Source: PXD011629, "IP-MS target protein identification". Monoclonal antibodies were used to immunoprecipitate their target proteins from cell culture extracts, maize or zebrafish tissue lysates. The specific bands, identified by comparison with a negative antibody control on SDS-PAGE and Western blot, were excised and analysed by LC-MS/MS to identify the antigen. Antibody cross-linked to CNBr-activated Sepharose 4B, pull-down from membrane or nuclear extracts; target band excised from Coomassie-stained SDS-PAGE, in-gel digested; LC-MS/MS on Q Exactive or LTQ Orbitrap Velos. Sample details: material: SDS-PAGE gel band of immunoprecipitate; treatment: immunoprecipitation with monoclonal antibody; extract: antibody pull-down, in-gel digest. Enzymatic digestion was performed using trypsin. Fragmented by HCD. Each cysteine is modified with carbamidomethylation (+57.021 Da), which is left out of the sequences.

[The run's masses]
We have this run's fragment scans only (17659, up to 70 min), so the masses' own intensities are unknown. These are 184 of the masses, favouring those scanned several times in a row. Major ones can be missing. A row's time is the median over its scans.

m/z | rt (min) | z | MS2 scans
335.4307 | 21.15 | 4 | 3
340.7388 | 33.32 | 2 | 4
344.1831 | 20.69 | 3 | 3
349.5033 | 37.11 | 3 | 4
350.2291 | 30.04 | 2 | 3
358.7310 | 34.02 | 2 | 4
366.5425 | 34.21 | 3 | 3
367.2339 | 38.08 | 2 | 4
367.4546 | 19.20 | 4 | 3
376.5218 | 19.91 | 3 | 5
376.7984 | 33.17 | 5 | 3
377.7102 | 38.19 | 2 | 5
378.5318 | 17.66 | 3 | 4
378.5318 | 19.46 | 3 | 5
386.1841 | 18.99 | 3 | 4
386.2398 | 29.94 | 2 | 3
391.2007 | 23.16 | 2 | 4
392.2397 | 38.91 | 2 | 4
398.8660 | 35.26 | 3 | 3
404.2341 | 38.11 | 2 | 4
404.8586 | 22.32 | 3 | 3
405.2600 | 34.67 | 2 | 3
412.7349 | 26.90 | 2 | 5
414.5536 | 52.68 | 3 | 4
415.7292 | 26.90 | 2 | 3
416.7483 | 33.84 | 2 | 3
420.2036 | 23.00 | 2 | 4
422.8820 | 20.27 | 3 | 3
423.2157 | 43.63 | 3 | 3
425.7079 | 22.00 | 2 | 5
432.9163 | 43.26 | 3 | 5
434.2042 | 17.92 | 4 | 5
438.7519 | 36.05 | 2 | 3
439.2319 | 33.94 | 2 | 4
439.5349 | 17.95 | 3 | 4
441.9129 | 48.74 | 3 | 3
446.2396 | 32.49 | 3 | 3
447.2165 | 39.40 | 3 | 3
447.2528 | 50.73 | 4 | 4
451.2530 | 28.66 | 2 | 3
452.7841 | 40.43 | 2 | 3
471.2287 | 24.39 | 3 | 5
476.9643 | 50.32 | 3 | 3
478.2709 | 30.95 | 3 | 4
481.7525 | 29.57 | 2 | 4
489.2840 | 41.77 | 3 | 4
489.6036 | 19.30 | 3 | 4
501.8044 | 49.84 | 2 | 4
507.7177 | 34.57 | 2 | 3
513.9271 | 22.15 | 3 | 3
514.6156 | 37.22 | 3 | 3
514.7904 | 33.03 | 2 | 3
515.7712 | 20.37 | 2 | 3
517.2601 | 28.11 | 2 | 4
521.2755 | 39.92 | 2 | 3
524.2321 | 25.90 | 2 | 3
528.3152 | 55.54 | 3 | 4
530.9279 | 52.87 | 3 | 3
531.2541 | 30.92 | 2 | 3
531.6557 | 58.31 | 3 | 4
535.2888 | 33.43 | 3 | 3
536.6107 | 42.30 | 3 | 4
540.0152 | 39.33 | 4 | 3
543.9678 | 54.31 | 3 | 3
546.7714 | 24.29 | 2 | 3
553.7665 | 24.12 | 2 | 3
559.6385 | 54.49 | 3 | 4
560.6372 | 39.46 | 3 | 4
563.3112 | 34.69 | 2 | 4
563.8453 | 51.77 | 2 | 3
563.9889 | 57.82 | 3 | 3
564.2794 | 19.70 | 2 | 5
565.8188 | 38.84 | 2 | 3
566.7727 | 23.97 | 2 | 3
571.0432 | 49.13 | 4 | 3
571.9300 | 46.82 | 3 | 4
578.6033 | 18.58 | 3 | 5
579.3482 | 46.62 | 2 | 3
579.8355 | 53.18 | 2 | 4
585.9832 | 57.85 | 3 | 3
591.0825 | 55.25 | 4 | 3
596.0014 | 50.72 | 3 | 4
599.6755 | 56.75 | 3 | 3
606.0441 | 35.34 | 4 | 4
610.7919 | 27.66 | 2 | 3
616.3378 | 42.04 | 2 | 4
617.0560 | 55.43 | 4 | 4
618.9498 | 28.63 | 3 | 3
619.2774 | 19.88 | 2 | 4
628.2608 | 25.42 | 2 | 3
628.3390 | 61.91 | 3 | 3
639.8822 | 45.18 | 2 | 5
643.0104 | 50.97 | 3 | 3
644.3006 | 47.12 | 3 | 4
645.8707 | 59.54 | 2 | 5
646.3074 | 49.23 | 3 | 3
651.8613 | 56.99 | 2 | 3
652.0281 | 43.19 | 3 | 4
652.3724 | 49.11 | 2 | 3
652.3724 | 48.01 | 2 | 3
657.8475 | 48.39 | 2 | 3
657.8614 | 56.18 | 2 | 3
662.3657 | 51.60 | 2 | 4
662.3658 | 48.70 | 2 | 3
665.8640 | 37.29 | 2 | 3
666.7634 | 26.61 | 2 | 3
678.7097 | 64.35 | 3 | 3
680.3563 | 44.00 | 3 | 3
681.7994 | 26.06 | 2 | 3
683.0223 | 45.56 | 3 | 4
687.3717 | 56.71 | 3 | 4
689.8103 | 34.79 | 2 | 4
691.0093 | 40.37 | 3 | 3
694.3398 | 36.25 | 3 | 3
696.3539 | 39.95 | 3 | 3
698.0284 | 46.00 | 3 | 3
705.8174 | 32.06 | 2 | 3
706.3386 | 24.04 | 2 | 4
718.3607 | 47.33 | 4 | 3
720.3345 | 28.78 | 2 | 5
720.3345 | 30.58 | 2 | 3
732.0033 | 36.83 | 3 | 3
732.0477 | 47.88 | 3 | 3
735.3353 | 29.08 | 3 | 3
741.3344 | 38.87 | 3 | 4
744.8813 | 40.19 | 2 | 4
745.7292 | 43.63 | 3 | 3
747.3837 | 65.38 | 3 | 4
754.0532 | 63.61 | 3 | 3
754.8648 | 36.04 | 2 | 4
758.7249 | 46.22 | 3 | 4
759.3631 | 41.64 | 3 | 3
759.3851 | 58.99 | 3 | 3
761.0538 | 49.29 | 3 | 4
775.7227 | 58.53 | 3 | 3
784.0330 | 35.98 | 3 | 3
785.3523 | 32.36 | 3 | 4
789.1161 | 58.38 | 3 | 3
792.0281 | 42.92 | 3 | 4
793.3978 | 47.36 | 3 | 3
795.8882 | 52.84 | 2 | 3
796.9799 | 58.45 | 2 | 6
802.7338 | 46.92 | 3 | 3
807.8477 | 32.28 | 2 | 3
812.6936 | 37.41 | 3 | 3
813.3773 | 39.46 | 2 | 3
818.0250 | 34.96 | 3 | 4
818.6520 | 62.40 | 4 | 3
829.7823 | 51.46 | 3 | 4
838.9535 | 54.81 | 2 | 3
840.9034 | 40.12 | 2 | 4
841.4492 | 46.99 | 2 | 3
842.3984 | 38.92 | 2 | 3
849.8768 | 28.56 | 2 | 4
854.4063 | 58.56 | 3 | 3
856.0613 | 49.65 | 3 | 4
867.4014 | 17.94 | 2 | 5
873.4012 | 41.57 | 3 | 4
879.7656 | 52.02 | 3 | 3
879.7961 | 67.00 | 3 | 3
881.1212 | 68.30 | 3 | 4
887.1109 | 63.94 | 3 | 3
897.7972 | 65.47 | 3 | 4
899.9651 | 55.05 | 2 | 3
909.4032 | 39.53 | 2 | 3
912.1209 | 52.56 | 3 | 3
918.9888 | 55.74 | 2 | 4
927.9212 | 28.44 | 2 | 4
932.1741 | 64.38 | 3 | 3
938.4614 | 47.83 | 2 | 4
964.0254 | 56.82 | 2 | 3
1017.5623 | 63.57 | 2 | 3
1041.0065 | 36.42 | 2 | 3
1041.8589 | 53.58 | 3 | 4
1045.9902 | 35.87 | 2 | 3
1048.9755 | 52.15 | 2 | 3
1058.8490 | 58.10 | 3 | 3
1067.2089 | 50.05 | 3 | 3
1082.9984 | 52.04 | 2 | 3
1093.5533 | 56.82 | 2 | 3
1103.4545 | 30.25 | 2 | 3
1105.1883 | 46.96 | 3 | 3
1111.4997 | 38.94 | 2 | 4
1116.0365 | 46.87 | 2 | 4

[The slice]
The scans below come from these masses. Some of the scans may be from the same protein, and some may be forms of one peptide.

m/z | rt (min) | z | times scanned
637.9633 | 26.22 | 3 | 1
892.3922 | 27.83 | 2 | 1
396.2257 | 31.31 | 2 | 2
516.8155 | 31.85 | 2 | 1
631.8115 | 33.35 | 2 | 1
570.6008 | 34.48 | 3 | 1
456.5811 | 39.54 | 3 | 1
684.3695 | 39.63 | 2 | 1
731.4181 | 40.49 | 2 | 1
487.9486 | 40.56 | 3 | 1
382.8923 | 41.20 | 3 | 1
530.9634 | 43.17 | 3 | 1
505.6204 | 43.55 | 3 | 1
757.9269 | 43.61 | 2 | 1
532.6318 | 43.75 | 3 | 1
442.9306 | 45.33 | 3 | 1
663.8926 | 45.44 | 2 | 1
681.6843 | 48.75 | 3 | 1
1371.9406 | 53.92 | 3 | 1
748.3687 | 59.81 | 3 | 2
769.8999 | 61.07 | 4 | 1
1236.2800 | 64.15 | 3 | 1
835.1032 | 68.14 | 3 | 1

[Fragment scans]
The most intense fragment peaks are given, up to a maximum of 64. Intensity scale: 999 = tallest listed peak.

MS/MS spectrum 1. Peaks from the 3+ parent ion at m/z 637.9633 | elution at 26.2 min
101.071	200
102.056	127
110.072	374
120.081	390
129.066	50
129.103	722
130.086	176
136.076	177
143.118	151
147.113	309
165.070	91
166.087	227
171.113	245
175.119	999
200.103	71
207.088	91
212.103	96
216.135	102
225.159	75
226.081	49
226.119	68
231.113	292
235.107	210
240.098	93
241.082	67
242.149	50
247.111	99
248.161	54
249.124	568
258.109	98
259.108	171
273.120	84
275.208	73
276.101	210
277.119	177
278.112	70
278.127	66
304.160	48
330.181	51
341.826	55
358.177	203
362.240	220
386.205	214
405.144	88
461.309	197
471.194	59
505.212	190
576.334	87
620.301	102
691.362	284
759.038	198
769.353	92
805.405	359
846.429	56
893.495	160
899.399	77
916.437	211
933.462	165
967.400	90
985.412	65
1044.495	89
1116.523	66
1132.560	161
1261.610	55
Ions assigned:
- y1 +K, 147.11
- y2 +K, 275.21
- y3 +S, 362.24
- y4 +V, 461.31
- y5 +D, 576.33
- y6 +D, 691.36
- y7 +N, 805.41
- y8 +Q, 933.46
- y10 +AQ, 1132.56
- y11 +E, 1261.61
- b2 +EF, 277.12
- y1-H2O, 129.10
- y1-NH3, 130.09
- y8-NH3, 916.44
- y9-NH3, 1044.50
- b2-H2O, 259.11
- b3-H2O, 358.18
- b4-H2O, 505.21
- a1, 102.06
- a2, 249.12
- M[Oxidation]QE internal, 405.14
- immonium Q, 101.07
- immonium F, 120.08
Possible peptides:
* EFVM[Oxidation]QEAQQNDDVSKK, probability 99%

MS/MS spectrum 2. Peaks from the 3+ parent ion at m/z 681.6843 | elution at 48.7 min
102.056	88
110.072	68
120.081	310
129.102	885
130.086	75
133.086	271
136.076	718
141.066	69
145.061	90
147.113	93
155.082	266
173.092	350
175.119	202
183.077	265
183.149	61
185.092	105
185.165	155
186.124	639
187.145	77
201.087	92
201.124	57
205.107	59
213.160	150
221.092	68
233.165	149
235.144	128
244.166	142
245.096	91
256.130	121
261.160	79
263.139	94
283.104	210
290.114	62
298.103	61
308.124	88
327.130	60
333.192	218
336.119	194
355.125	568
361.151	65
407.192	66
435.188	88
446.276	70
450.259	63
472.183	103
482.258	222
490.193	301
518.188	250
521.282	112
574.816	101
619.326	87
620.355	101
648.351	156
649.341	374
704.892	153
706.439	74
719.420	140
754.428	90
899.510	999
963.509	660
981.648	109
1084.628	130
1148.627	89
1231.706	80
Ions assigned:
- y1 +R, 175.12
- y4 +QFA, 521.28
- y5 +V, 620.36
- y6 +V, 719.42
- y8 +PM[Oxidation], 963.51
- y8 2+, 482.26
- y10 +GK, 1148.63
- y10 2+, 574.82
- y11 2+ +F, 648.35
- y12 2+ +L, 704.89
- y13 2+ +V, 754.43
- b2 +EA, 201.09
- y8-CH4SO, 899.51
- y8-CH4SO 2+, 450.26
- y10-CH4SO, 1084.63
- b2-H2O, 183.08
- b3-H2O, 298.10
- b4-H2O, 355.13
- b5-H2O, 518.19
- a1, 102.06
- a2, 173.09
- FGK internal, 333.19
- N[Deamidated]GY internal, 336.12
- N[Deamidated]GYV internal, 435.19
- LFGK internal, 446.28
- immonium F, 120.08
- immonium Y, 136.08
Possible peptides:
* EAN[Deamidated]GYVLFGKPM[Oxidation]VVQFAR, probability 90%

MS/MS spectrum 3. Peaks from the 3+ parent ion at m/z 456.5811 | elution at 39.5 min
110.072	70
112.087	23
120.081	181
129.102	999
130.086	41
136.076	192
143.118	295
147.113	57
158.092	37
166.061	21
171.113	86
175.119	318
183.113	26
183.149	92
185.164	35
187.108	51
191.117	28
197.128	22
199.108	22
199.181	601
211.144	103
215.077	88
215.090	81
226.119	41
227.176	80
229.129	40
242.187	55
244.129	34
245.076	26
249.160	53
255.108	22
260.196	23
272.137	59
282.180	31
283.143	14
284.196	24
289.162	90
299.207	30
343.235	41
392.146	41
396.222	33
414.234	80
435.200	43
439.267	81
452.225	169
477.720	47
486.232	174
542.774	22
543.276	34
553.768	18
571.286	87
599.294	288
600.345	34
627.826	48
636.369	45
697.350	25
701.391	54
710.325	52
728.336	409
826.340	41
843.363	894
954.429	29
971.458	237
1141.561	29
Ions assigned:
- y1 +R, 175.12
- y2 +N, 289.16
- y3 +Y, 452.23
- y4 +F, 599.29
- y5 +E, 728.34
- y6 +D, 843.36
- y7 +K, 971.46
- y7 2+, 486.23
- y8 2+ +L, 542.77
- y9 +G, 1141.56
- y9 2+, 571.29
- y10 2+ +I, 627.83
- b2 +II, 227.18
- b3 +G, 284.20
- y1-NH3, 158.09
- y2-NH3, 272.14
- y3-NH3, 435.20
- y5-H2O, 710.33
- y6-NH3, 826.34
- y7-NH3, 954.43
- y7-NH3 2+, 477.72
- a2, 199.18
- IG-CO internal, 143.12
- IG internal, 171.11
- LK internal, 242.19
- KD internal, 244.13
- DE internal, 245.08
- GLK internal, 299.21
- DEF internal, 392.15
- GLKD internal, 414.23
- immonium R-NH3, 112.09
- immonium F, 120.08
- immonium Y, 136.08
Possible peptides:
* IIGLKDEFYNR, probability 99%

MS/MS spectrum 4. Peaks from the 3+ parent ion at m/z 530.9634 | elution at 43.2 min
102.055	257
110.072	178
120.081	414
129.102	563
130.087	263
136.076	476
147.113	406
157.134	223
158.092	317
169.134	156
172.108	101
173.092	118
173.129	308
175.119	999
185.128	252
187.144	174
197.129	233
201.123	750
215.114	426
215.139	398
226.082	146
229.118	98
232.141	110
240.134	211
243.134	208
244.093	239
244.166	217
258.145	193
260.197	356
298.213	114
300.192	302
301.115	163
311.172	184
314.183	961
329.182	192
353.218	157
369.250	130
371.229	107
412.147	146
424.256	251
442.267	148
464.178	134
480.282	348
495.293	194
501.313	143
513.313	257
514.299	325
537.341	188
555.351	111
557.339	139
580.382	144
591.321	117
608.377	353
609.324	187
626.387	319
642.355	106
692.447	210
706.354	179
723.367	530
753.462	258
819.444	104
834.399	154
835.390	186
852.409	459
Ions assigned:
- y1 +K, 147.11
- y2 +I, 260.20
- y4 +GY, 480.28
- y5 +E, 609.32
- y6 +N, 723.37
- y7 +E, 852.41
- b2 +EK, 258.15
- b3 +L, 371.23
- b4 +A, 442.27
- b5 +L, 555.35
- b6 +A, 626.39
- y1-H2O, 129.10
- y1-NH3, 130.09
- y7-H2O, 834.40
- y7-NH3, 835.39
- b2-H2O, 240.13
- b3-H2O, 353.22
- b4-H2O, 424.26
- b5-H2O, 537.34
- b6-H2O, 608.38
- a1, 102.06
- LAL internal, 298.21
- NEG internal, 301.12
- LALA internal, 369.25
- NEGY internal, 464.18
- immonium Y, 136.08
Possible peptides:
* EKLALALENEGYIK, probability 99%

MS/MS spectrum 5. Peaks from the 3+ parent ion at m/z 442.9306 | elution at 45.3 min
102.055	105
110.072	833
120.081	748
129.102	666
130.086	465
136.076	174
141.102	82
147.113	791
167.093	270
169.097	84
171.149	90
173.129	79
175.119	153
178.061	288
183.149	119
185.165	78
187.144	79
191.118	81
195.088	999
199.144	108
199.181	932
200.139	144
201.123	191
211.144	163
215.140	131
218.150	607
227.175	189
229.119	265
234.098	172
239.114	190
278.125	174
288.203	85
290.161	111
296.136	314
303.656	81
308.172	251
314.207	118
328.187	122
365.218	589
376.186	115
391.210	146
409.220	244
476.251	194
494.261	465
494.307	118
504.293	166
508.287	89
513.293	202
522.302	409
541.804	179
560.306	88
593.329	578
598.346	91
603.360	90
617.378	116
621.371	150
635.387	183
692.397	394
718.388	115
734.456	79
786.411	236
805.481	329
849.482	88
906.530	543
Ions assigned:
- y1 +K, 147.11
- y2 +A, 218.15
- y3 +F, 365.22
- y4 +E, 494.26
- y5 +V, 593.33
- y6 +V, 692.40
- y7 +L, 805.48
- y8 +T, 906.53
- b2 +LL, 227.18
- b5 +GHT, 522.30
- b6 +L, 635.39
- b7 +V, 734.46
- y1-H2O, 129.10
- y1-NH3, 130.09
- y2-H2O, 200.14
- y2-NH3, 201.12
- y4-H2O, 476.25
- y9-H2O 2+, 513.29
- y10-H2O 2+, 541.80
- y11-H2O 2+, 598.35
- b5-H2O, 504.29
- b6-H2O, 617.38
- a2, 199.18
- a5, 494.31
- GH-CO internal, 167.09
- VV-CO internal, 171.15
- TL-CO internal, 187.14
- GH internal, 195.09
- VV internal, 199.14
- TL internal, 215.14
- VE internal, 229.12
- HT internal, 239.11
- GHT-H2O internal, 278.13
- GHT internal, 296.14
- LGH internal, 308.17
- TLV internal, 314.21
- VVE internal, 328.19
- VEF internal, 376.19
- LGHT internal, 409.22
- immonium E, 102.06
- immonium H, 110.07
- immonium F, 120.08
Possible peptides:
* LLGHTLVVEFAK, probability 99%

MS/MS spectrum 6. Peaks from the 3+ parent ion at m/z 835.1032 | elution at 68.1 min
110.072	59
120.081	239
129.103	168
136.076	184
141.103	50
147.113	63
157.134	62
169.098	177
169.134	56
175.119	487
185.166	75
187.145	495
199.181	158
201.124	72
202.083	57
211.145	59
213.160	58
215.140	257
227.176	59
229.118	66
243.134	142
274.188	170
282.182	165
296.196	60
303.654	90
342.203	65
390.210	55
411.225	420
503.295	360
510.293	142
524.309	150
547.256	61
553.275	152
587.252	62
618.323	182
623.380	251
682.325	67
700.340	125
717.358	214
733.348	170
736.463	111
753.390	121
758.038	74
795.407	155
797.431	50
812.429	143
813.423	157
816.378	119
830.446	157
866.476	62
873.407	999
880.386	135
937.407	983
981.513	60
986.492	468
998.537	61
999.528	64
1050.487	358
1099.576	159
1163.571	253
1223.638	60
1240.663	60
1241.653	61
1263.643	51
Ions assigned:
- y1 +R, 175.12
- y2 +V, 274.19
- y4 +TQ, 503.30
- y5 +D, 618.32
- y6 +D, 733.35
- y7 +M[Oxidation], 880.39
- y8 +G, 937.41
- y9 +L, 1050.49
- y10 +I, 1163.57
- b2 +TL, 215.14
- b5 +SNM, 547.26
- b7 +GI, 717.36
- b8 +L, 830.45
- b10 +PA, 998.54
- b12 +LE, 1240.66
- y8-CH4SO, 873.41
- y9-CH4SO, 986.49
- y10-CH4SO, 1099.58
- b6-NH3, 587.25
- b7-NH3, 700.34
- b8-H2O, 812.43
- b8-NH3, 813.42
- b10-NH3, 981.51
- b12-NH3, 1223.64
- a2, 187.15
- PA-CO internal, 141.10
- PA internal, 169.10
- VI-CO internal, 185.17
- IL-CO internal, 199.18
- LS internal, 201.12
- SN internal, 202.08
- LP internal, 211.15
- VI internal, 213.16
- IL internal, 227.18
- EV internal, 229.12
- LE internal, 243.13
- LPA internal, 282.18
- LEV internal, 342.20
- PALE internal, 411.23
- PALEV internal, 510.29
- PALEVI internal, 623.38
Possible peptides:
* TLSNMGILPALEVILGM[Oxidation]DDTQVR at M+1, probability 99%

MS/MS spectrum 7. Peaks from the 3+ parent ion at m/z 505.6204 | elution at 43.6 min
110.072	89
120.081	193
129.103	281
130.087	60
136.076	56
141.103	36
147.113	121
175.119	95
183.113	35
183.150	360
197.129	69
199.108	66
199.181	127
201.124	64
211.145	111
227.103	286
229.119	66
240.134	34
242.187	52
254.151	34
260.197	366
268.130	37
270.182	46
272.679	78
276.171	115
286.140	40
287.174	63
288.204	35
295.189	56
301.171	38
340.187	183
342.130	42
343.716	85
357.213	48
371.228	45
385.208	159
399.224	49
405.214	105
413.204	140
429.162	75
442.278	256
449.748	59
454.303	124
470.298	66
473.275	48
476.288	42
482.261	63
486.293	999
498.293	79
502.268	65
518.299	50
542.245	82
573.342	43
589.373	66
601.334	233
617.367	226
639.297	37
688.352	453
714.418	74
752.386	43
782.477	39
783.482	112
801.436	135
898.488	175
Ions assigned:
- y1 +K, 147.11
- y2 +L, 260.20
- y4 +PE, 486.29
- y6 +SD, 688.35
- y7 +I, 801.44
- y8 +P, 898.49
- y8 2+, 449.75
- b2 +FK, 276.17
- b3 +E, 405.21
- b5 +VI, 617.37
- b6 +P, 714.42
- y1-H2O, 129.10
- y1-NH3, 130.09
- y2-H2O, 242.19
- y3-H2O, 371.23
- a5, 589.37
- IS-H2O internal, 183.11
- IP-CO internal, 183.15
- PE-CO internal, 199.11
- IS internal, 201.12
- IP internal, 211.15
- PE internal, 227.10
- EV internal, 229.12
- PEL internal, 340.19
- DPE internal, 342.13
- KEV internal, 357.21
- PISD internal, 413.20
- SDPE internal, 429.16
- KEVI internal, 470.30
- PISDPE internal, 639.30
- immonium F, 120.08
Possible peptides:
* FKEVIPISDPELK, probability 98%

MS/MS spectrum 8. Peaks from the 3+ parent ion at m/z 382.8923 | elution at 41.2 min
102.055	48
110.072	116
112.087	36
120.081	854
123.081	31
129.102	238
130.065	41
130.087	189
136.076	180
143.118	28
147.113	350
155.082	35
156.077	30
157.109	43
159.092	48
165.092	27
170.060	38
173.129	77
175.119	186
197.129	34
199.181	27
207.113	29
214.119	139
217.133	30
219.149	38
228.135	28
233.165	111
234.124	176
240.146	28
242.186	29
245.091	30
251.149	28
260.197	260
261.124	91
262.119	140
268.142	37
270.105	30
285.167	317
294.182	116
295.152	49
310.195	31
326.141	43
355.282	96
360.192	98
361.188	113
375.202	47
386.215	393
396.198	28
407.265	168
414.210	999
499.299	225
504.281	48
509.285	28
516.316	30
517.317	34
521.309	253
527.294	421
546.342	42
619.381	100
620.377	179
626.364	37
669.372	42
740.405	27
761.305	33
Ions assigned:
- y1 +K, 147.11
- y2 +L, 260.20
- y3 +F, 407.27
- y4 +N, 521.31
- y5 +V, 620.38
- b2 +RQ, 285.17
- b3 +E, 414.21
- b4 +L, 527.29
- b5 +V, 626.36
- b6 +N, 740.41
- y1-H2O, 129.10
- y1-NH3, 130.09
- y2-H2O, 242.19
- y4-NH3, 504.28
- b2-NH3, 268.14
- b3-H2O, 396.20
- b4-H2O, 509.29
- a3, 386.22
- a4, 499.30
- VN internal, 214.12
- NF-CO internal, 234.12
- NF internal, 262.12
- VNF internal, 361.19
- NFL internal, 375.20
- immonium E, 102.06
- immonium R-NH3, 112.09
- immonium F, 120.08
Possible peptides:
* RQELVNFLK, probability 99%

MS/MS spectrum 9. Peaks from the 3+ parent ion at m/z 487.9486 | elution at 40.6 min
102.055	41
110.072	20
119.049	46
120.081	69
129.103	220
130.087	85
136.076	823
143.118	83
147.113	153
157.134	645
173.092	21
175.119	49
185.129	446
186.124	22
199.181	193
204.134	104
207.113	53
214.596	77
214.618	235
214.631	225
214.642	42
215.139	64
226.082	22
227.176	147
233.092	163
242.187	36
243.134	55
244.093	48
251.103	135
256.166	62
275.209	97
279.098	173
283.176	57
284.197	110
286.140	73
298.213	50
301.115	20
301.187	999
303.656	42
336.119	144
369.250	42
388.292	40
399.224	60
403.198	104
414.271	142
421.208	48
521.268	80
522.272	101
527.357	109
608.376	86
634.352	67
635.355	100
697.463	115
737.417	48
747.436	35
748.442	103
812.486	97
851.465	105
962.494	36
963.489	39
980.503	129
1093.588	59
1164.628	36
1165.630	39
Ions assigned:
- y1 +K, 147.11
- y2 +K, 275.21
- y3 +I, 388.29
- y5 +GY, 608.38
- y6 +E, 737.42
- y7 +N, 851.47
- y8 +E, 980.50
- y9 +L, 1093.59
- y10 +A, 1164.63
- b2 +LA, 185.13
- b3 +L, 298.21
- b4 +A, 369.25
- y1-H2O, 129.10
- y1-NH3, 130.09
- y8-H2O, 962.49
- y8-NH3, 963.49
- a2, 157.13
- ALA internal, 256.17
- NEG internal, 301.12
- immonium E, 102.06
- immonium Y, 136.08
- y10 M+1, 1165.63
Possible peptides:
* LALALENEGYIKK, probability 99%

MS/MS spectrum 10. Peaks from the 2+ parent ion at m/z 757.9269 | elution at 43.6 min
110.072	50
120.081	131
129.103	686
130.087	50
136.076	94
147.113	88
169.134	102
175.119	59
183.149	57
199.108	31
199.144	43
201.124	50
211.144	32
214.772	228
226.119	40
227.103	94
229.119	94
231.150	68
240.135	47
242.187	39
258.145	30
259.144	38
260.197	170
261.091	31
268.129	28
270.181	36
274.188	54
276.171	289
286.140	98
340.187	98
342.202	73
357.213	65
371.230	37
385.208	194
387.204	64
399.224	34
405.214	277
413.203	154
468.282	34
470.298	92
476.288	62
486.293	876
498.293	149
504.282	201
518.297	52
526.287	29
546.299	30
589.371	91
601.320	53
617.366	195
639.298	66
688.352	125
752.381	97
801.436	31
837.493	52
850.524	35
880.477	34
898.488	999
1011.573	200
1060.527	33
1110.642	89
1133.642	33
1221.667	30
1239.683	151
Same neutral mass as scan 7, in a different charge state and at about the same time. Shared peaks include scan 7's b3, b5, y1, y2, y4, y6, y7 and y8.
Ions assigned:
- y1 +K, 147.11
- y2 +L, 260.20
- y4 +PE, 486.29
- y5 +D, 601.32
- y6 +S, 688.35
- y7 +I, 801.44
- y8 +P, 898.49
- y9 +I, 1011.57
- y10 +V, 1110.64
- y11 +E, 1239.68
- b2 +FK, 276.17
- b3 +E, 405.21
- b4 +V, 504.28
- b5 +I, 617.37
- y1-H2O, 129.10
- y1-NH3, 130.09
- y2-H2O, 242.19
- y3-H2O, 371.23
- y4-H2O, 468.28
- y8-H2O, 880.48
- y11-H2O, 1221.67
- b2-NH3, 259.14
- b3-H2O, 387.20
- a4, 476.29
- a5, 589.37
- IP-CO internal, 183.15
- PE-CO internal, 199.11
- IS internal, 201.12
- IP internal, 211.14
- PE internal, 227.10
- EV internal, 229.12
- KE-H2O internal, 240.14
- KE internal, 258.15
- PEL internal, 340.19
- EVI internal, 342.20
- KEV internal, 357.21
- PISD internal, 413.20
- KEVI internal, 470.30
- PISDPE internal, 639.30
- immonium F, 120.08
Possible peptides:
* FKEVIPISDPELK, probability 99%

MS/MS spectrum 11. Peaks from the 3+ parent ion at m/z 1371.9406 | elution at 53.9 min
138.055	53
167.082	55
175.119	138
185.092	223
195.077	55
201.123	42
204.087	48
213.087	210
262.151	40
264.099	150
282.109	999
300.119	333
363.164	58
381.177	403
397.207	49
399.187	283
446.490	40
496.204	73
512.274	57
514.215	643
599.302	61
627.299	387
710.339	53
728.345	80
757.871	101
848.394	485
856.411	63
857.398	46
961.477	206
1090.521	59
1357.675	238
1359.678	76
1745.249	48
Ions assigned:
- y1 +R, 175.12
- y2 +S, 262.15
- y7, 848.39
- y8 +L, 961.48
- y9 +E, 1090.52
- y12 +PGL, 1357.68
- b2 +DP, 213.09
- b3 +S, 300.12
- b4 +V, 399.19
- b5 +D, 514.22
- b6 +I, 627.30
- b7 +T, 728.35
- b8 +Q, 856.41
- b2-H2O, 195.08
- b3-H2O, 282.11
- b4-H2O, 381.18
- b5-H2O, 496.20
- b7-H2O, 710.34
- a2, 185.09
- a6, 599.30
- LS internal, 201.12
- PGLE internal, 397.21
- PSVDI internal, 512.27
Possible peptides:
* DPSVDITQDLVDESEEERFDDM[Oxidation]SSPGLELPSCELSR at M+1, probability 90%

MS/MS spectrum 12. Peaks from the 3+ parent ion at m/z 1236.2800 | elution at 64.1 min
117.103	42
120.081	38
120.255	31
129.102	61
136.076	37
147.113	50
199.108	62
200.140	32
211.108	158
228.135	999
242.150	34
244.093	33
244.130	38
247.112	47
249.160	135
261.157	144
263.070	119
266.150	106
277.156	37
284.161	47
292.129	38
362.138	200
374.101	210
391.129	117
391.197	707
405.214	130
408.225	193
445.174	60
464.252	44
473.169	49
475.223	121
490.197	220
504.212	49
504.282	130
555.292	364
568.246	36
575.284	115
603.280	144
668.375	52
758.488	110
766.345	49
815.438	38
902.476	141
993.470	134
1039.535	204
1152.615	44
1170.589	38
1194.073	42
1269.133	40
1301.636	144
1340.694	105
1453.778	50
Ions assigned:
- y1 +K, 147.11
- y2 +N, 261.16
- y3 +F, 408.23
- y4 +F, 555.29
- y5 +I, 668.38
- y6 +F, 815.44
- y7 +S, 902.48
- y8 +H, 1039.54
- y9 +L, 1152.62
- y11 +ST, 1340.69
- y12 +L, 1453.78
- b2 +VQ, 228.14
- b3 +Y, 391.20
- b4 +I, 504.28
- b8, 993.47
- y1-H2O, 129.10
- y2-NH3, 244.13
- b2-NH3, 211.11
- a2, 200.14
- PT internal, 199.11
- IQ internal, 242.15
- QD internal, 244.09
- M[Oxidation]V internal, 247.11
- YI-CO internal, 249.16
- DM[Oxidation] internal, 263.07
- PSV-H2O internal, 266.15
- YI internal, 277.16
- PSV internal, 284.16
- QY internal, 292.13
- DM[Oxidation]V internal, 362.14
- QDM[Oxidation] internal, 391.13
- QYI internal, 405.21
- DM[Oxidation]VL internal, 475.22
- QDM[Oxidation]V internal, 490.20
- IQDM[Oxidation] internal, 504.21
- immonium F, 120.08
- immonium Y, 136.08
Possible peptides:
* VQYIQDM[Oxidation]VLPTPSVFEENM[Oxidation]LSTLHSFIFFNK, probability 99%

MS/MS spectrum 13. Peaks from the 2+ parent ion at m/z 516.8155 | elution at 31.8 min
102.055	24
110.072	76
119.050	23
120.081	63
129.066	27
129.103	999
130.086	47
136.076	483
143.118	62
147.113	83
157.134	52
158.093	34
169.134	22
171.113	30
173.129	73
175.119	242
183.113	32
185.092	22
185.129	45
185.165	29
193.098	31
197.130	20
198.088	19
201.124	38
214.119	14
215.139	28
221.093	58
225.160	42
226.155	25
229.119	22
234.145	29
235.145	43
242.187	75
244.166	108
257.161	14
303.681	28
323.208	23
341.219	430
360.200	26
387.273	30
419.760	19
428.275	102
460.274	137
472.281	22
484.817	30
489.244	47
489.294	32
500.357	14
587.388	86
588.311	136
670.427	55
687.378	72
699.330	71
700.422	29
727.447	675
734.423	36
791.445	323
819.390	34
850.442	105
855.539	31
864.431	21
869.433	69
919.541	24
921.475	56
Ions assigned:
- y1 +R, 175.12
- y3 +LV, 387.27
- y4 +L, 500.36
- y5 +S, 587.39
- y6 +M[Oxidation], 734.42
- y7 +G, 791.45
- y8 +K, 919.54
- y8 2+, 460.27
- b2 +LK, 242.19
- y1-NH3, 158.09
- y2-NH3, 257.16
- y6-CH4SO, 670.43
- y7-CH4SO, 727.45
- y8-CH4SO, 855.54
- y8-CH4SO 2+, 428.28
- b2-NH3, 225.16
- parent-CH4SO 2+, 484.82
Possible peptides:
* LKGM[Oxidation]SLLVR, probability 99%

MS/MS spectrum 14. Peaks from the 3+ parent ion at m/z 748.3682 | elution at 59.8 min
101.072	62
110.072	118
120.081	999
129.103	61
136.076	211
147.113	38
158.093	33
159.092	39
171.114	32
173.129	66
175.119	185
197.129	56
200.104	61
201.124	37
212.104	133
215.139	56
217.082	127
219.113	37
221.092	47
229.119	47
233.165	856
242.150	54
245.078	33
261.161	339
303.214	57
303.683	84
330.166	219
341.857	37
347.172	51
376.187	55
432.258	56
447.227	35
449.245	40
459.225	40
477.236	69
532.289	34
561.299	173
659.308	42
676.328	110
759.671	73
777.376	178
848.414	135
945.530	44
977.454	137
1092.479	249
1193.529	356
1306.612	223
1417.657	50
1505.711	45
Ions assigned:
- y1 +R, 175.12
- y2 +K, 303.21
- y3 +E, 432.26
- y4 +E, 561.30
- y5 +D, 676.33
- y6 +T, 777.38
- y7 +A, 848.41
- y8 +E, 977.45
- y9 +D, 1092.48
- y10 +T, 1193.53
- y11 +L, 1306.61
- y13 +AQ, 1505.71
- b2 +FL, 261.16
- b4 +TD, 477.24
- y1-NH3, 158.09
- y12-NH3, 1417.66
- b4-H2O, 459.23
- a2, 233.17
- LT-H2O internal, 197.13
- AQ internal, 200.10
- DL-CO internal, 201.12
- LT internal, 215.14
- TD internal, 217.08
- FA internal, 219.11
- DL internal, 229.12
- QL internal, 242.15
- DE internal, 245.08
- LTD internal, 330.17
- FAQ internal, 347.17
- DLF internal, 376.19
- DLFA internal, 447.23
- immonium Q, 101.07
- immonium F, 120.08
Possible peptides:
* FLTDLFAQLTDEATDEEKR at M+1, probability 99%

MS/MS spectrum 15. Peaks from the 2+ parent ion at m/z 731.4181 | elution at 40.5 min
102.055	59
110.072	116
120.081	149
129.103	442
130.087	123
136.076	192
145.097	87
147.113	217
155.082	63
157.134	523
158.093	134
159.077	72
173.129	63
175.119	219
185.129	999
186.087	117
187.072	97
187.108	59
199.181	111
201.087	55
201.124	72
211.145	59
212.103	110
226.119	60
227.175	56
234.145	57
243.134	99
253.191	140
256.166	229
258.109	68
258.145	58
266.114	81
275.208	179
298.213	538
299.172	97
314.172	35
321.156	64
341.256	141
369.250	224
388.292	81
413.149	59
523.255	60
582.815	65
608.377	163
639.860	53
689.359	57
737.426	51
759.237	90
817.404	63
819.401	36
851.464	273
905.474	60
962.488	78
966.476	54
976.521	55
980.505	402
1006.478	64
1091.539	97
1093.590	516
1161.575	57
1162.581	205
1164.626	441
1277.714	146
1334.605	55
Same neutral mass as scan 9, in a different charge state and at about the same time. The peaks in common include scan 9's y2, y3, y5, y6, y7, y8, y9 and y10.
Ions assigned:
- y1 +K, 147.11
- y2 +K, 275.21
- y3 +I, 388.29
- y5 +GY, 608.38
- y6 +E, 737.43
- y7 +N, 851.46
- y8 +E, 980.51
- y9 +L, 1093.59
- y10 +A, 1164.63
- y10 2+, 582.82
- y11 +L, 1277.71
- b2 +LA, 185.13
- b3 +L, 298.21
- b4 +A, 369.25
- y1-H2O, 129.10
- y1-NH3, 130.09
- y8-H2O, 962.49
- a2, 157.13
- a4, 341.26
- EG-CO internal, 159.08
- EG internal, 187.07
- LE internal, 243.13
- ALA internal, 256.17
- ALE internal, 314.17
- immonium E, 102.06
- immonium Y, 136.08
Possible peptides:
* LALALENEGYIKK, probability 99%

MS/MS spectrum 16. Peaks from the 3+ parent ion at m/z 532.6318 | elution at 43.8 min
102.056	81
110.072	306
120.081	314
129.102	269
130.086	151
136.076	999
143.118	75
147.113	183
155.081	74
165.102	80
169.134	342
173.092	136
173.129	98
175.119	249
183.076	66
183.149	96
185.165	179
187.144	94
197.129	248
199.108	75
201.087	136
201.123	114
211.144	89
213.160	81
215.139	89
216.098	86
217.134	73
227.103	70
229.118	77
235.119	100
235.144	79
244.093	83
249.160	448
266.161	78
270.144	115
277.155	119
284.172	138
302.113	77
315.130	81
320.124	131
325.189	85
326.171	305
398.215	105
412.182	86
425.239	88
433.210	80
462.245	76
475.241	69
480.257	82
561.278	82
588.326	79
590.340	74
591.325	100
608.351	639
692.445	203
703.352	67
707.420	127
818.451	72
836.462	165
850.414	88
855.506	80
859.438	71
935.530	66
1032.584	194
Ions assigned:
- y1 +K, 147.11
- y2 +H, 284.17
- y3 +N, 398.22
- y5 +PL, 608.35
- y6 +V, 707.42
- y7 +E, 836.46
- y8 +V, 935.53
- y9 +P, 1032.58
- b2 +IY, 277.16
- y1-H2O, 129.10
- y1-NH3, 130.09
- y2-H2O, 266.16
- y5-NH3, 591.33
- y7-H2O, 818.45
- b4-H2O, 433.21
- a2, 249.16
- PV-CO internal, 169.13
- SL-CO internal, 173.13
- LP-CO internal, 183.15
- PV internal, 197.13
- SL internal, 201.12
- LP internal, 211.14
- VE internal, 229.12
- PLN internal, 325.19
- PVE internal, 326.17
- PVEV internal, 425.24
- PLNH internal, 462.25
- immonium E, 102.06
- immonium H, 110.07
- immonium Y, 136.08
Possible peptides:
* IYSSLPVEVPLNHK, probability 99%

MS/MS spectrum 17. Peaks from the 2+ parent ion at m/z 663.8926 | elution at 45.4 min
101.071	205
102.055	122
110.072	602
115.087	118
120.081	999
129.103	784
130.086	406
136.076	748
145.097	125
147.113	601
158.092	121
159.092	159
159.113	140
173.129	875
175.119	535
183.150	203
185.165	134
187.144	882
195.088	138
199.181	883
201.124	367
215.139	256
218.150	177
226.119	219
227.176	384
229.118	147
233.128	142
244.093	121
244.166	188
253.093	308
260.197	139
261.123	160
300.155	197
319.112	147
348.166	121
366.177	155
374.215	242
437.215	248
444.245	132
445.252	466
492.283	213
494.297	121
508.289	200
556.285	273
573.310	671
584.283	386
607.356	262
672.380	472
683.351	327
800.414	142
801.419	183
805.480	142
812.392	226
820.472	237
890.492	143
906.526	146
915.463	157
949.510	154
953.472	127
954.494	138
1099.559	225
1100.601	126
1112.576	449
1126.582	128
The same neutral mass as scan 5, in a different charge state and at about the same time. The peaks in common include scan 5's b2, y1, y2, y7 and y8.
Ions assigned:
- y1 +K, 147.11
- y2 +A, 218.15
- y7, 805.48
- y8 +T, 906.53
- y10 +GH, 1100.60
- y11 2+ +L, 607.36
- b2 +LL, 227.18
- y1-H2O, 129.10
- y1-NH3, 130.09
- y2-NH3, 201.12
- y8-NH3 2+, 445.25
- a2, 199.18
- immonium E, 102.06
- immonium H, 110.07
- immonium F, 120.08
Possible peptides:
* LLGHTLVVEFAK, probability 99%
Probable co-eluting peptide: HDIAFVEFDNEVQAGAAR (3+), giving y1 175.12, b2 253.09, b3 366.18, y4 374.22, b4 437.22, y6 573.31, b5 584.28, y7 672.38, b6 683.35, y8 801.42, b7 812.39, y9 915.46

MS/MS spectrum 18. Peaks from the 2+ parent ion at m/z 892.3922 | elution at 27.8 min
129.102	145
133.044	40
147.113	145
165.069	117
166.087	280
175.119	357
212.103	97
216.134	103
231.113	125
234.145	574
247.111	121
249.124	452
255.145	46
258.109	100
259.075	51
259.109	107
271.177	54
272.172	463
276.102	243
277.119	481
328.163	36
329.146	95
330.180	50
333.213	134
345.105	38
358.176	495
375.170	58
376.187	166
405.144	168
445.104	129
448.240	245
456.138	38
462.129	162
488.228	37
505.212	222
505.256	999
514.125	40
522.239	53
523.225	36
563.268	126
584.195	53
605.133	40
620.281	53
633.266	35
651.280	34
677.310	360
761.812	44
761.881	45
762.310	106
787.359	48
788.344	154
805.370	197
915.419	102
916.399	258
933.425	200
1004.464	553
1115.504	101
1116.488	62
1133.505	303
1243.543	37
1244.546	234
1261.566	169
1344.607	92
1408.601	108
Compared with scan 1, this peptide measures about 128.10 Da lighter. The peaks in common include that scan's b2 and y1. Shifted by that mass: scan 1's y3 to 234.15 (y2 here), y4 to 333.21 (y3 here), y5 to 448.24 (y4 here), y6 to 563.27 (y5 here), y7 to 677.31 (y6 here).
Ions assigned:
- y1 +K, 147.11
- y2 +S, 234.15
- y3 +V, 333.21
- y4 +D, 448.24
- y5 +D, 563.27
- y6 +N, 677.31
- y7 +Q, 805.37
- y8 +Q, 933.43
- y9 +A, 1004.46
- y10 +E, 1133.51
- y11 +Q, 1261.57
- y12 +M[Oxidation], 1408.60
- b2 +EF, 277.12
- b3 +V, 376.19
- b4 +M[Oxidation], 523.23
- b5 +Q, 651.28
- y1-H2O, 129.10
- y2-H2O, 216.13
- y7-H2O, 787.36
- y7-NH3, 788.34
- y8-H2O, 915.42
- y8-NH3, 916.40
- y10-H2O, 1115.50
- y10-NH3, 1116.49
- y11-NH3, 1244.55
- y12-CH4SO, 1344.61
- b2-H2O, 259.11
- b3-H2O, 358.18
- b4-H2O, 505.21
- b5-H2O, 633.27
- b6-H2O, 762.31
- a2, 249.12
- VM[Oxidation] internal, 247.11
- QE internal, 258.11
- M[Oxidation]Q internal, 276.10
- AQQ internal, 328.16
- QEA internal, 329.15
- NDD internal, 345.11
- VM[Oxidation]Q internal, 375.17
- M[Oxidation]QE internal, 405.14
- FVM[Oxidation]Q internal, 522.24
Possible peptides:
* EFVM[Oxidation]QEAQQNDDVSK, probability 99%

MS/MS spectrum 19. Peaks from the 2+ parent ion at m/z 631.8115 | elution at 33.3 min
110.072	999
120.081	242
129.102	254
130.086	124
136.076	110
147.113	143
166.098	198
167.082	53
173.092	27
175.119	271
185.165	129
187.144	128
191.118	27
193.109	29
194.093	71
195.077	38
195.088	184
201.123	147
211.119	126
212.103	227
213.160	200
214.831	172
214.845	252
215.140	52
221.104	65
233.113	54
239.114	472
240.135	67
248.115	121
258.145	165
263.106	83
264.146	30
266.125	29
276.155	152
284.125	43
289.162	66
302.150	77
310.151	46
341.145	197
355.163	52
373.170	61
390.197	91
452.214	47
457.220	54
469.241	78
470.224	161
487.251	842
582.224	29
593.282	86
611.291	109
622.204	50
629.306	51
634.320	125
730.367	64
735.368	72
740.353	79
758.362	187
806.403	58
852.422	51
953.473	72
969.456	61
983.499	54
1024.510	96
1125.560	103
Ions assigned:
- y1 +K, 147.11
- y2 +E, 276.16
- y3 +N, 390.20
- y4 +P, 487.25
- y5 +F, 634.32
- y6 +T, 735.37
- y7 +A, 806.40
- y8 +F, 953.47
- y9 +A, 1024.51
- y10 +T, 1125.56
- b2 +HT, 239.11
- b3 +A, 310.15
- b4 +F, 457.22
- b6 +AT, 629.31
- y1-H2O, 129.10
- y1-NH3, 130.09
- y2-H2O, 258.15
- y3-NH3, 373.17
- y4-H2O, 469.24
- y4-NH3, 470.22
- b2-H2O, 221.10
- b6-H2O, 611.29
- b7-H2O, 758.36
- b9-H2O, 969.46
- a2, 211.12
- TA internal, 173.09
- PN internal, 212.10
- PNE internal, 341.15
- immonium H, 110.07
- immonium F, 120.08
Possible peptides:
* HTAFATFPNEK, probability 99%

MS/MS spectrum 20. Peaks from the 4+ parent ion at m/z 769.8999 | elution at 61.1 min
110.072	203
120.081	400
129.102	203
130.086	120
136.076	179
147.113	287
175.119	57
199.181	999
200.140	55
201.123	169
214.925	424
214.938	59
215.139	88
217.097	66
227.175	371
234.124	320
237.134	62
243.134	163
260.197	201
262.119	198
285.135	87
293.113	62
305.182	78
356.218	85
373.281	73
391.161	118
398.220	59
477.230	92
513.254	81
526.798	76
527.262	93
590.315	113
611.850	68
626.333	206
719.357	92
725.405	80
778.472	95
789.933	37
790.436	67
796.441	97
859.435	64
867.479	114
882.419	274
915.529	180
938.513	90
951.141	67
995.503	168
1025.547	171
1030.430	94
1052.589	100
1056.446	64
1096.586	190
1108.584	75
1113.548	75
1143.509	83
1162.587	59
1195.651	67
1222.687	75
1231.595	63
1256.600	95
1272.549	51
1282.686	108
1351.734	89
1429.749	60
Ions assigned:
- y1 +K, 147.11
- y2 +I, 260.20
- y3 +I, 373.28
- y6 +LYE, 778.47
- y7 +H, 915.53
- y8 +H, 1052.59
- y8 2+, 526.80
- y10 +GL, 1222.69
- y10 2+, 611.85
- y11 +E, 1351.73
- y13 2+ +NI, 789.93
- y19 2+, 1162.59
- b2 +LL, 227.18
- b3 +E, 356.22
- b10, 1256.60
- y1-H2O, 129.10
- y1-NH3, 130.09
- a2, 199.18
- LE-CO internal, 215.14
- HV internal, 237.13
- LE internal, 243.13
- FH internal, 285.14
- YE internal, 293.11
- LFH internal, 398.22
- ELFH internal, 527.26
- immonium H, 110.07
- immonium F, 120.08
- immonium Y, 136.08
- y13 2+ M+1, 790.44
Possible peptides:
* LLELFHVCEDLENIEGLHHLYEIIK, probability 99%
Probable co-eluting peptide: NFESLSEAFSVASAAAVLSHNR (3+), giving y1 175.12, b2 262.12, b3 391.16, y4 513.25, y5 626.33, y6 725.41, y7 796.44, y8 867.48, y9 938.51, y10 1025.55, y11 1096.59, y12 1195.65, y13 1282.69, y14 1429.75

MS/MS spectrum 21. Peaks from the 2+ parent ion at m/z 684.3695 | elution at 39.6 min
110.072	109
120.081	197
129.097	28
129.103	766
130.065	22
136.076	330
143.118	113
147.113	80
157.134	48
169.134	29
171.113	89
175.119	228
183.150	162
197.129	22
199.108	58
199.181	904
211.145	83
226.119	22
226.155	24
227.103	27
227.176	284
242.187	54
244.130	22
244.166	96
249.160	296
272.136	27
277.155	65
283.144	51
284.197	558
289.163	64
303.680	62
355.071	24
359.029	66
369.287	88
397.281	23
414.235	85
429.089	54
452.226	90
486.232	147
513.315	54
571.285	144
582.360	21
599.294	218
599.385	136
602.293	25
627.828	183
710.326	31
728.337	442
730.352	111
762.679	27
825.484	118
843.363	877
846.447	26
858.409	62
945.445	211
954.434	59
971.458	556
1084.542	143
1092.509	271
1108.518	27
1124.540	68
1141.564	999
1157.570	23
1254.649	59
The same neutral mass as scan 3, in a different charge state and at about the same time. Shared peaks include scan 3's y4, y5, y6, y7, y7 2+, y9, y9 2+ and y10 2+.
Ions assigned:
- y1 +R, 175.12
- y2 +N, 289.16
- y3 +Y, 452.23
- y4 +F, 599.29
- y5 +E, 728.34
- y6 +D, 843.36
- y7 +K, 971.46
- y7 2+, 486.23
- y8 +L, 1084.54
- y9 +G, 1141.56
- y9 2+, 571.29
- y10 +I, 1254.65
- y10 2+, 627.83
- b2 +II, 227.18
- b3 +G, 284.20
- b4 +L, 397.28
- y2-NH3, 272.14
- y5-H2O, 710.33
- y7-NH3, 954.43
- y9-NH3, 1124.54
- a2, 199.18
- a4, 369.29
- IG-CO internal, 143.12
- IG internal, 171.11
- LK internal, 242.19
- KD internal, 244.13
- GLKD internal, 414.24
- immonium F, 120.08
- immonium Y, 136.08
Possible peptides:
* IIGLKDEFYNR, probability 99%

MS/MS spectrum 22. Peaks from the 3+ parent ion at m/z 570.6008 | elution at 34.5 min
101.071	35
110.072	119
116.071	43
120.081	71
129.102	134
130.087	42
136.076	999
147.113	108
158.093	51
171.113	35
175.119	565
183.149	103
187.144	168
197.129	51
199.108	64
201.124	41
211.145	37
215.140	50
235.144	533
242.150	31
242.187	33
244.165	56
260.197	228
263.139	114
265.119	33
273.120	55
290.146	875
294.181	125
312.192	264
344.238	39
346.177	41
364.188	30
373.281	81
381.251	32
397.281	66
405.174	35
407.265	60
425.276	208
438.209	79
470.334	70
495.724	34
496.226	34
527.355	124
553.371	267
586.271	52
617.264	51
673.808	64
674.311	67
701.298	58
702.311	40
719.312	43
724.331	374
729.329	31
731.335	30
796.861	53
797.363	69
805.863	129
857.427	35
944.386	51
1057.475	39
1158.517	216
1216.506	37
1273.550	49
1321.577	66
Ions assigned:
- y1 +R, 175.12
- y2 +D, 290.15
- y3 +D, 405.17
- y5 +QW, 719.31
- y6 2+ +R, 438.21
- y7 2+ +D, 495.72
- y9 2+ +NE, 617.26
- y10 2+ +L, 673.81
- y11 2+ +T, 724.33
- y12 2+ +Y, 805.86
- b2 +VY, 263.14
- b3 +T, 364.19
- y1-NH3, 158.09
- y2-NH3, 273.12
- y5-H2O, 701.30
- y9-NH3, 1216.51
- y12-H2O 2+, 796.86
- b3-H2O, 346.18
- b11-NH3 2+, 702.31
- a2, 235.14
- TL-CO internal, 187.14
- TL-H2O internal, 197.13
- TL internal, 215.14
- YT internal, 265.12
- DRQW internal, 586.27
- immonium Q, 101.07
- immonium Y, 136.08
- y7 2+ M+1, 496.23
- y10 2+ M+1, 674.31
- y12-H2O 2+ M+1, 797.36
Possible peptides:
* VYTLNEDRQWDDR, probability 99%

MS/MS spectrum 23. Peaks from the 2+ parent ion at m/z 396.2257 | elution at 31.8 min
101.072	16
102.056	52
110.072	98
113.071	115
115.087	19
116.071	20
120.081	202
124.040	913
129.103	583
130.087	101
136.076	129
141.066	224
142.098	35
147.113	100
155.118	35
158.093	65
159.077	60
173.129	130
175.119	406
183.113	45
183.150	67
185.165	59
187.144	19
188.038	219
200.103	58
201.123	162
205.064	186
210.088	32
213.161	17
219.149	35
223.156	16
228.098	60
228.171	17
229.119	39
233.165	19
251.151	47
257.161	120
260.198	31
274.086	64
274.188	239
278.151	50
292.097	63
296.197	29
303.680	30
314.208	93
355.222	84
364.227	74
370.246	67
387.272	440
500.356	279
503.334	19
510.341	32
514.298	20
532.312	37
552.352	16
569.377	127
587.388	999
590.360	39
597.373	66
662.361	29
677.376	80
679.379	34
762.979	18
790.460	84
Against scan 13, the neutral mass is about 241.18 Da lighter. Shared peaks include scan 13's y1, y3, y4 and y5.
Ions assigned:
- y1 +R, 175.12
- y2 +V, 274.19
- y3 +L, 387.27
- y4 +L, 500.36
- y5 +S, 587.39
- b2 +GM[Oxidation], 205.06
- b3 +S, 292.10
- y1-NH3, 158.09
- y2-NH3, 257.16
- y3-NH3, 370.25
- y5-H2O, 569.38
- b2-CH4SO, 141.07
- b3-CH4SO, 228.10
- b3-H2O, 274.09
- parent-CH4SO 2+, 364.23
- SLL-H2O internal, 296.20
- SLL internal, 314.21
Possible peptides:
* GM[Oxidation]SLLVR, probability 99%

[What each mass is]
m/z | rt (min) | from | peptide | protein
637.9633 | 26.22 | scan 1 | EFVM[Oxidation]QEAQQNDDVSKK | PPP4R3A
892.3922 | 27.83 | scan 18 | EFVM[Oxidation]QEAQQNDDVSK | PPP4R3A
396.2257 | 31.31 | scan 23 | GM[Oxidation]SLLVR | PPP4R3A (or a close relative)
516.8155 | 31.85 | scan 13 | LKGM[Oxidation]SLLVR | PPP4R3A (or a close relative)
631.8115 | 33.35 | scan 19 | HTAFATFPNEK | RNPC3
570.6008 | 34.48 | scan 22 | VYTLNEDRQWDDR | PPP4R3A (or a close relative)
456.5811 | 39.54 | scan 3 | IIGLKDEFYNR | PPP4R3A (or a close relative)
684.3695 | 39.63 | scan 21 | IIGLKDEFYNR | PPP4R3A (or a close relative)
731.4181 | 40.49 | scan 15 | LALALENEGYIKK | PPP4R3A (or a close relative)
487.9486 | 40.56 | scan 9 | LALALENEGYIKK | PPP4R3A (or a close relative)
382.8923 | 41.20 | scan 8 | RQELVNFLK | PPP4R3A
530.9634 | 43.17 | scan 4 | EKLALALENEGYIK | PPP4R3A (or a close relative)
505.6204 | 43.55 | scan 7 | FKEVIPISDPELK | PPP4R3A
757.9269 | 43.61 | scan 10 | FKEVIPISDPELK | PPP4R3A
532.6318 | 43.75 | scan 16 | IYSSLPVEVPLNHK | SNRNP48
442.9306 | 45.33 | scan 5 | LLGHTLVVEFAK | RNPC3
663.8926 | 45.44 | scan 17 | LLGHTLVVEFAK | RNPC3
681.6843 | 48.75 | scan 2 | EAN[Deamidated]GYVLFGKPM[Oxidation]VVQFAR | RNPC3
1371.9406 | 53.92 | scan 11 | DPSVDITQDLVDESEEERFDDM[Oxidation]SSPGLELPSCELSR at M+1 | PPP4R3A
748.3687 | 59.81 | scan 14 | FLTDLFAQLTDEATDEEKR at M+1 | PPP4R3A
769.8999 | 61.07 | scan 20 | LLELFHVCEDLENIEGLHHLYEIIK | PPP4R3A
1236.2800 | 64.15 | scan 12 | VQYIQDM[Oxidation]VLPTPSVFEENM[Oxidation]LSTLHSFIFFNK | PPP4R3A (or a close relative)
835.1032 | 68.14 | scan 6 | TLSNMGILPALEVILGM[Oxidation]DDTQVR at M+1 | PPP4R3A

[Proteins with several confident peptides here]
- Scans 1, 3, 4, 6, 7, 8, 9, 10, 11, 12, 13, 14, 15, 18, 20, 21, 22 and 23: 15 peptides of Serine/threonine-protein phosphatase 4 regulatory subunit 3A (PPP4R3A, Q6IN85, Homo sapiens). These scans cover residues 10-22, 35-43, 104-139, 158-197, 246-258, 267-297, 310-336, 356-378, 398-413 and 562-572 of its 833 residues. 7 of the peptides could also come from a close relative.
- Scans 2, 5, 17 and 19: 3 peptides of RNA-binding region-containing protein 3 (RNPC3, Q96LT9, Homo sapiens). These scans cover residues 66-76, 90-101 and 485-502 of its 517 residues.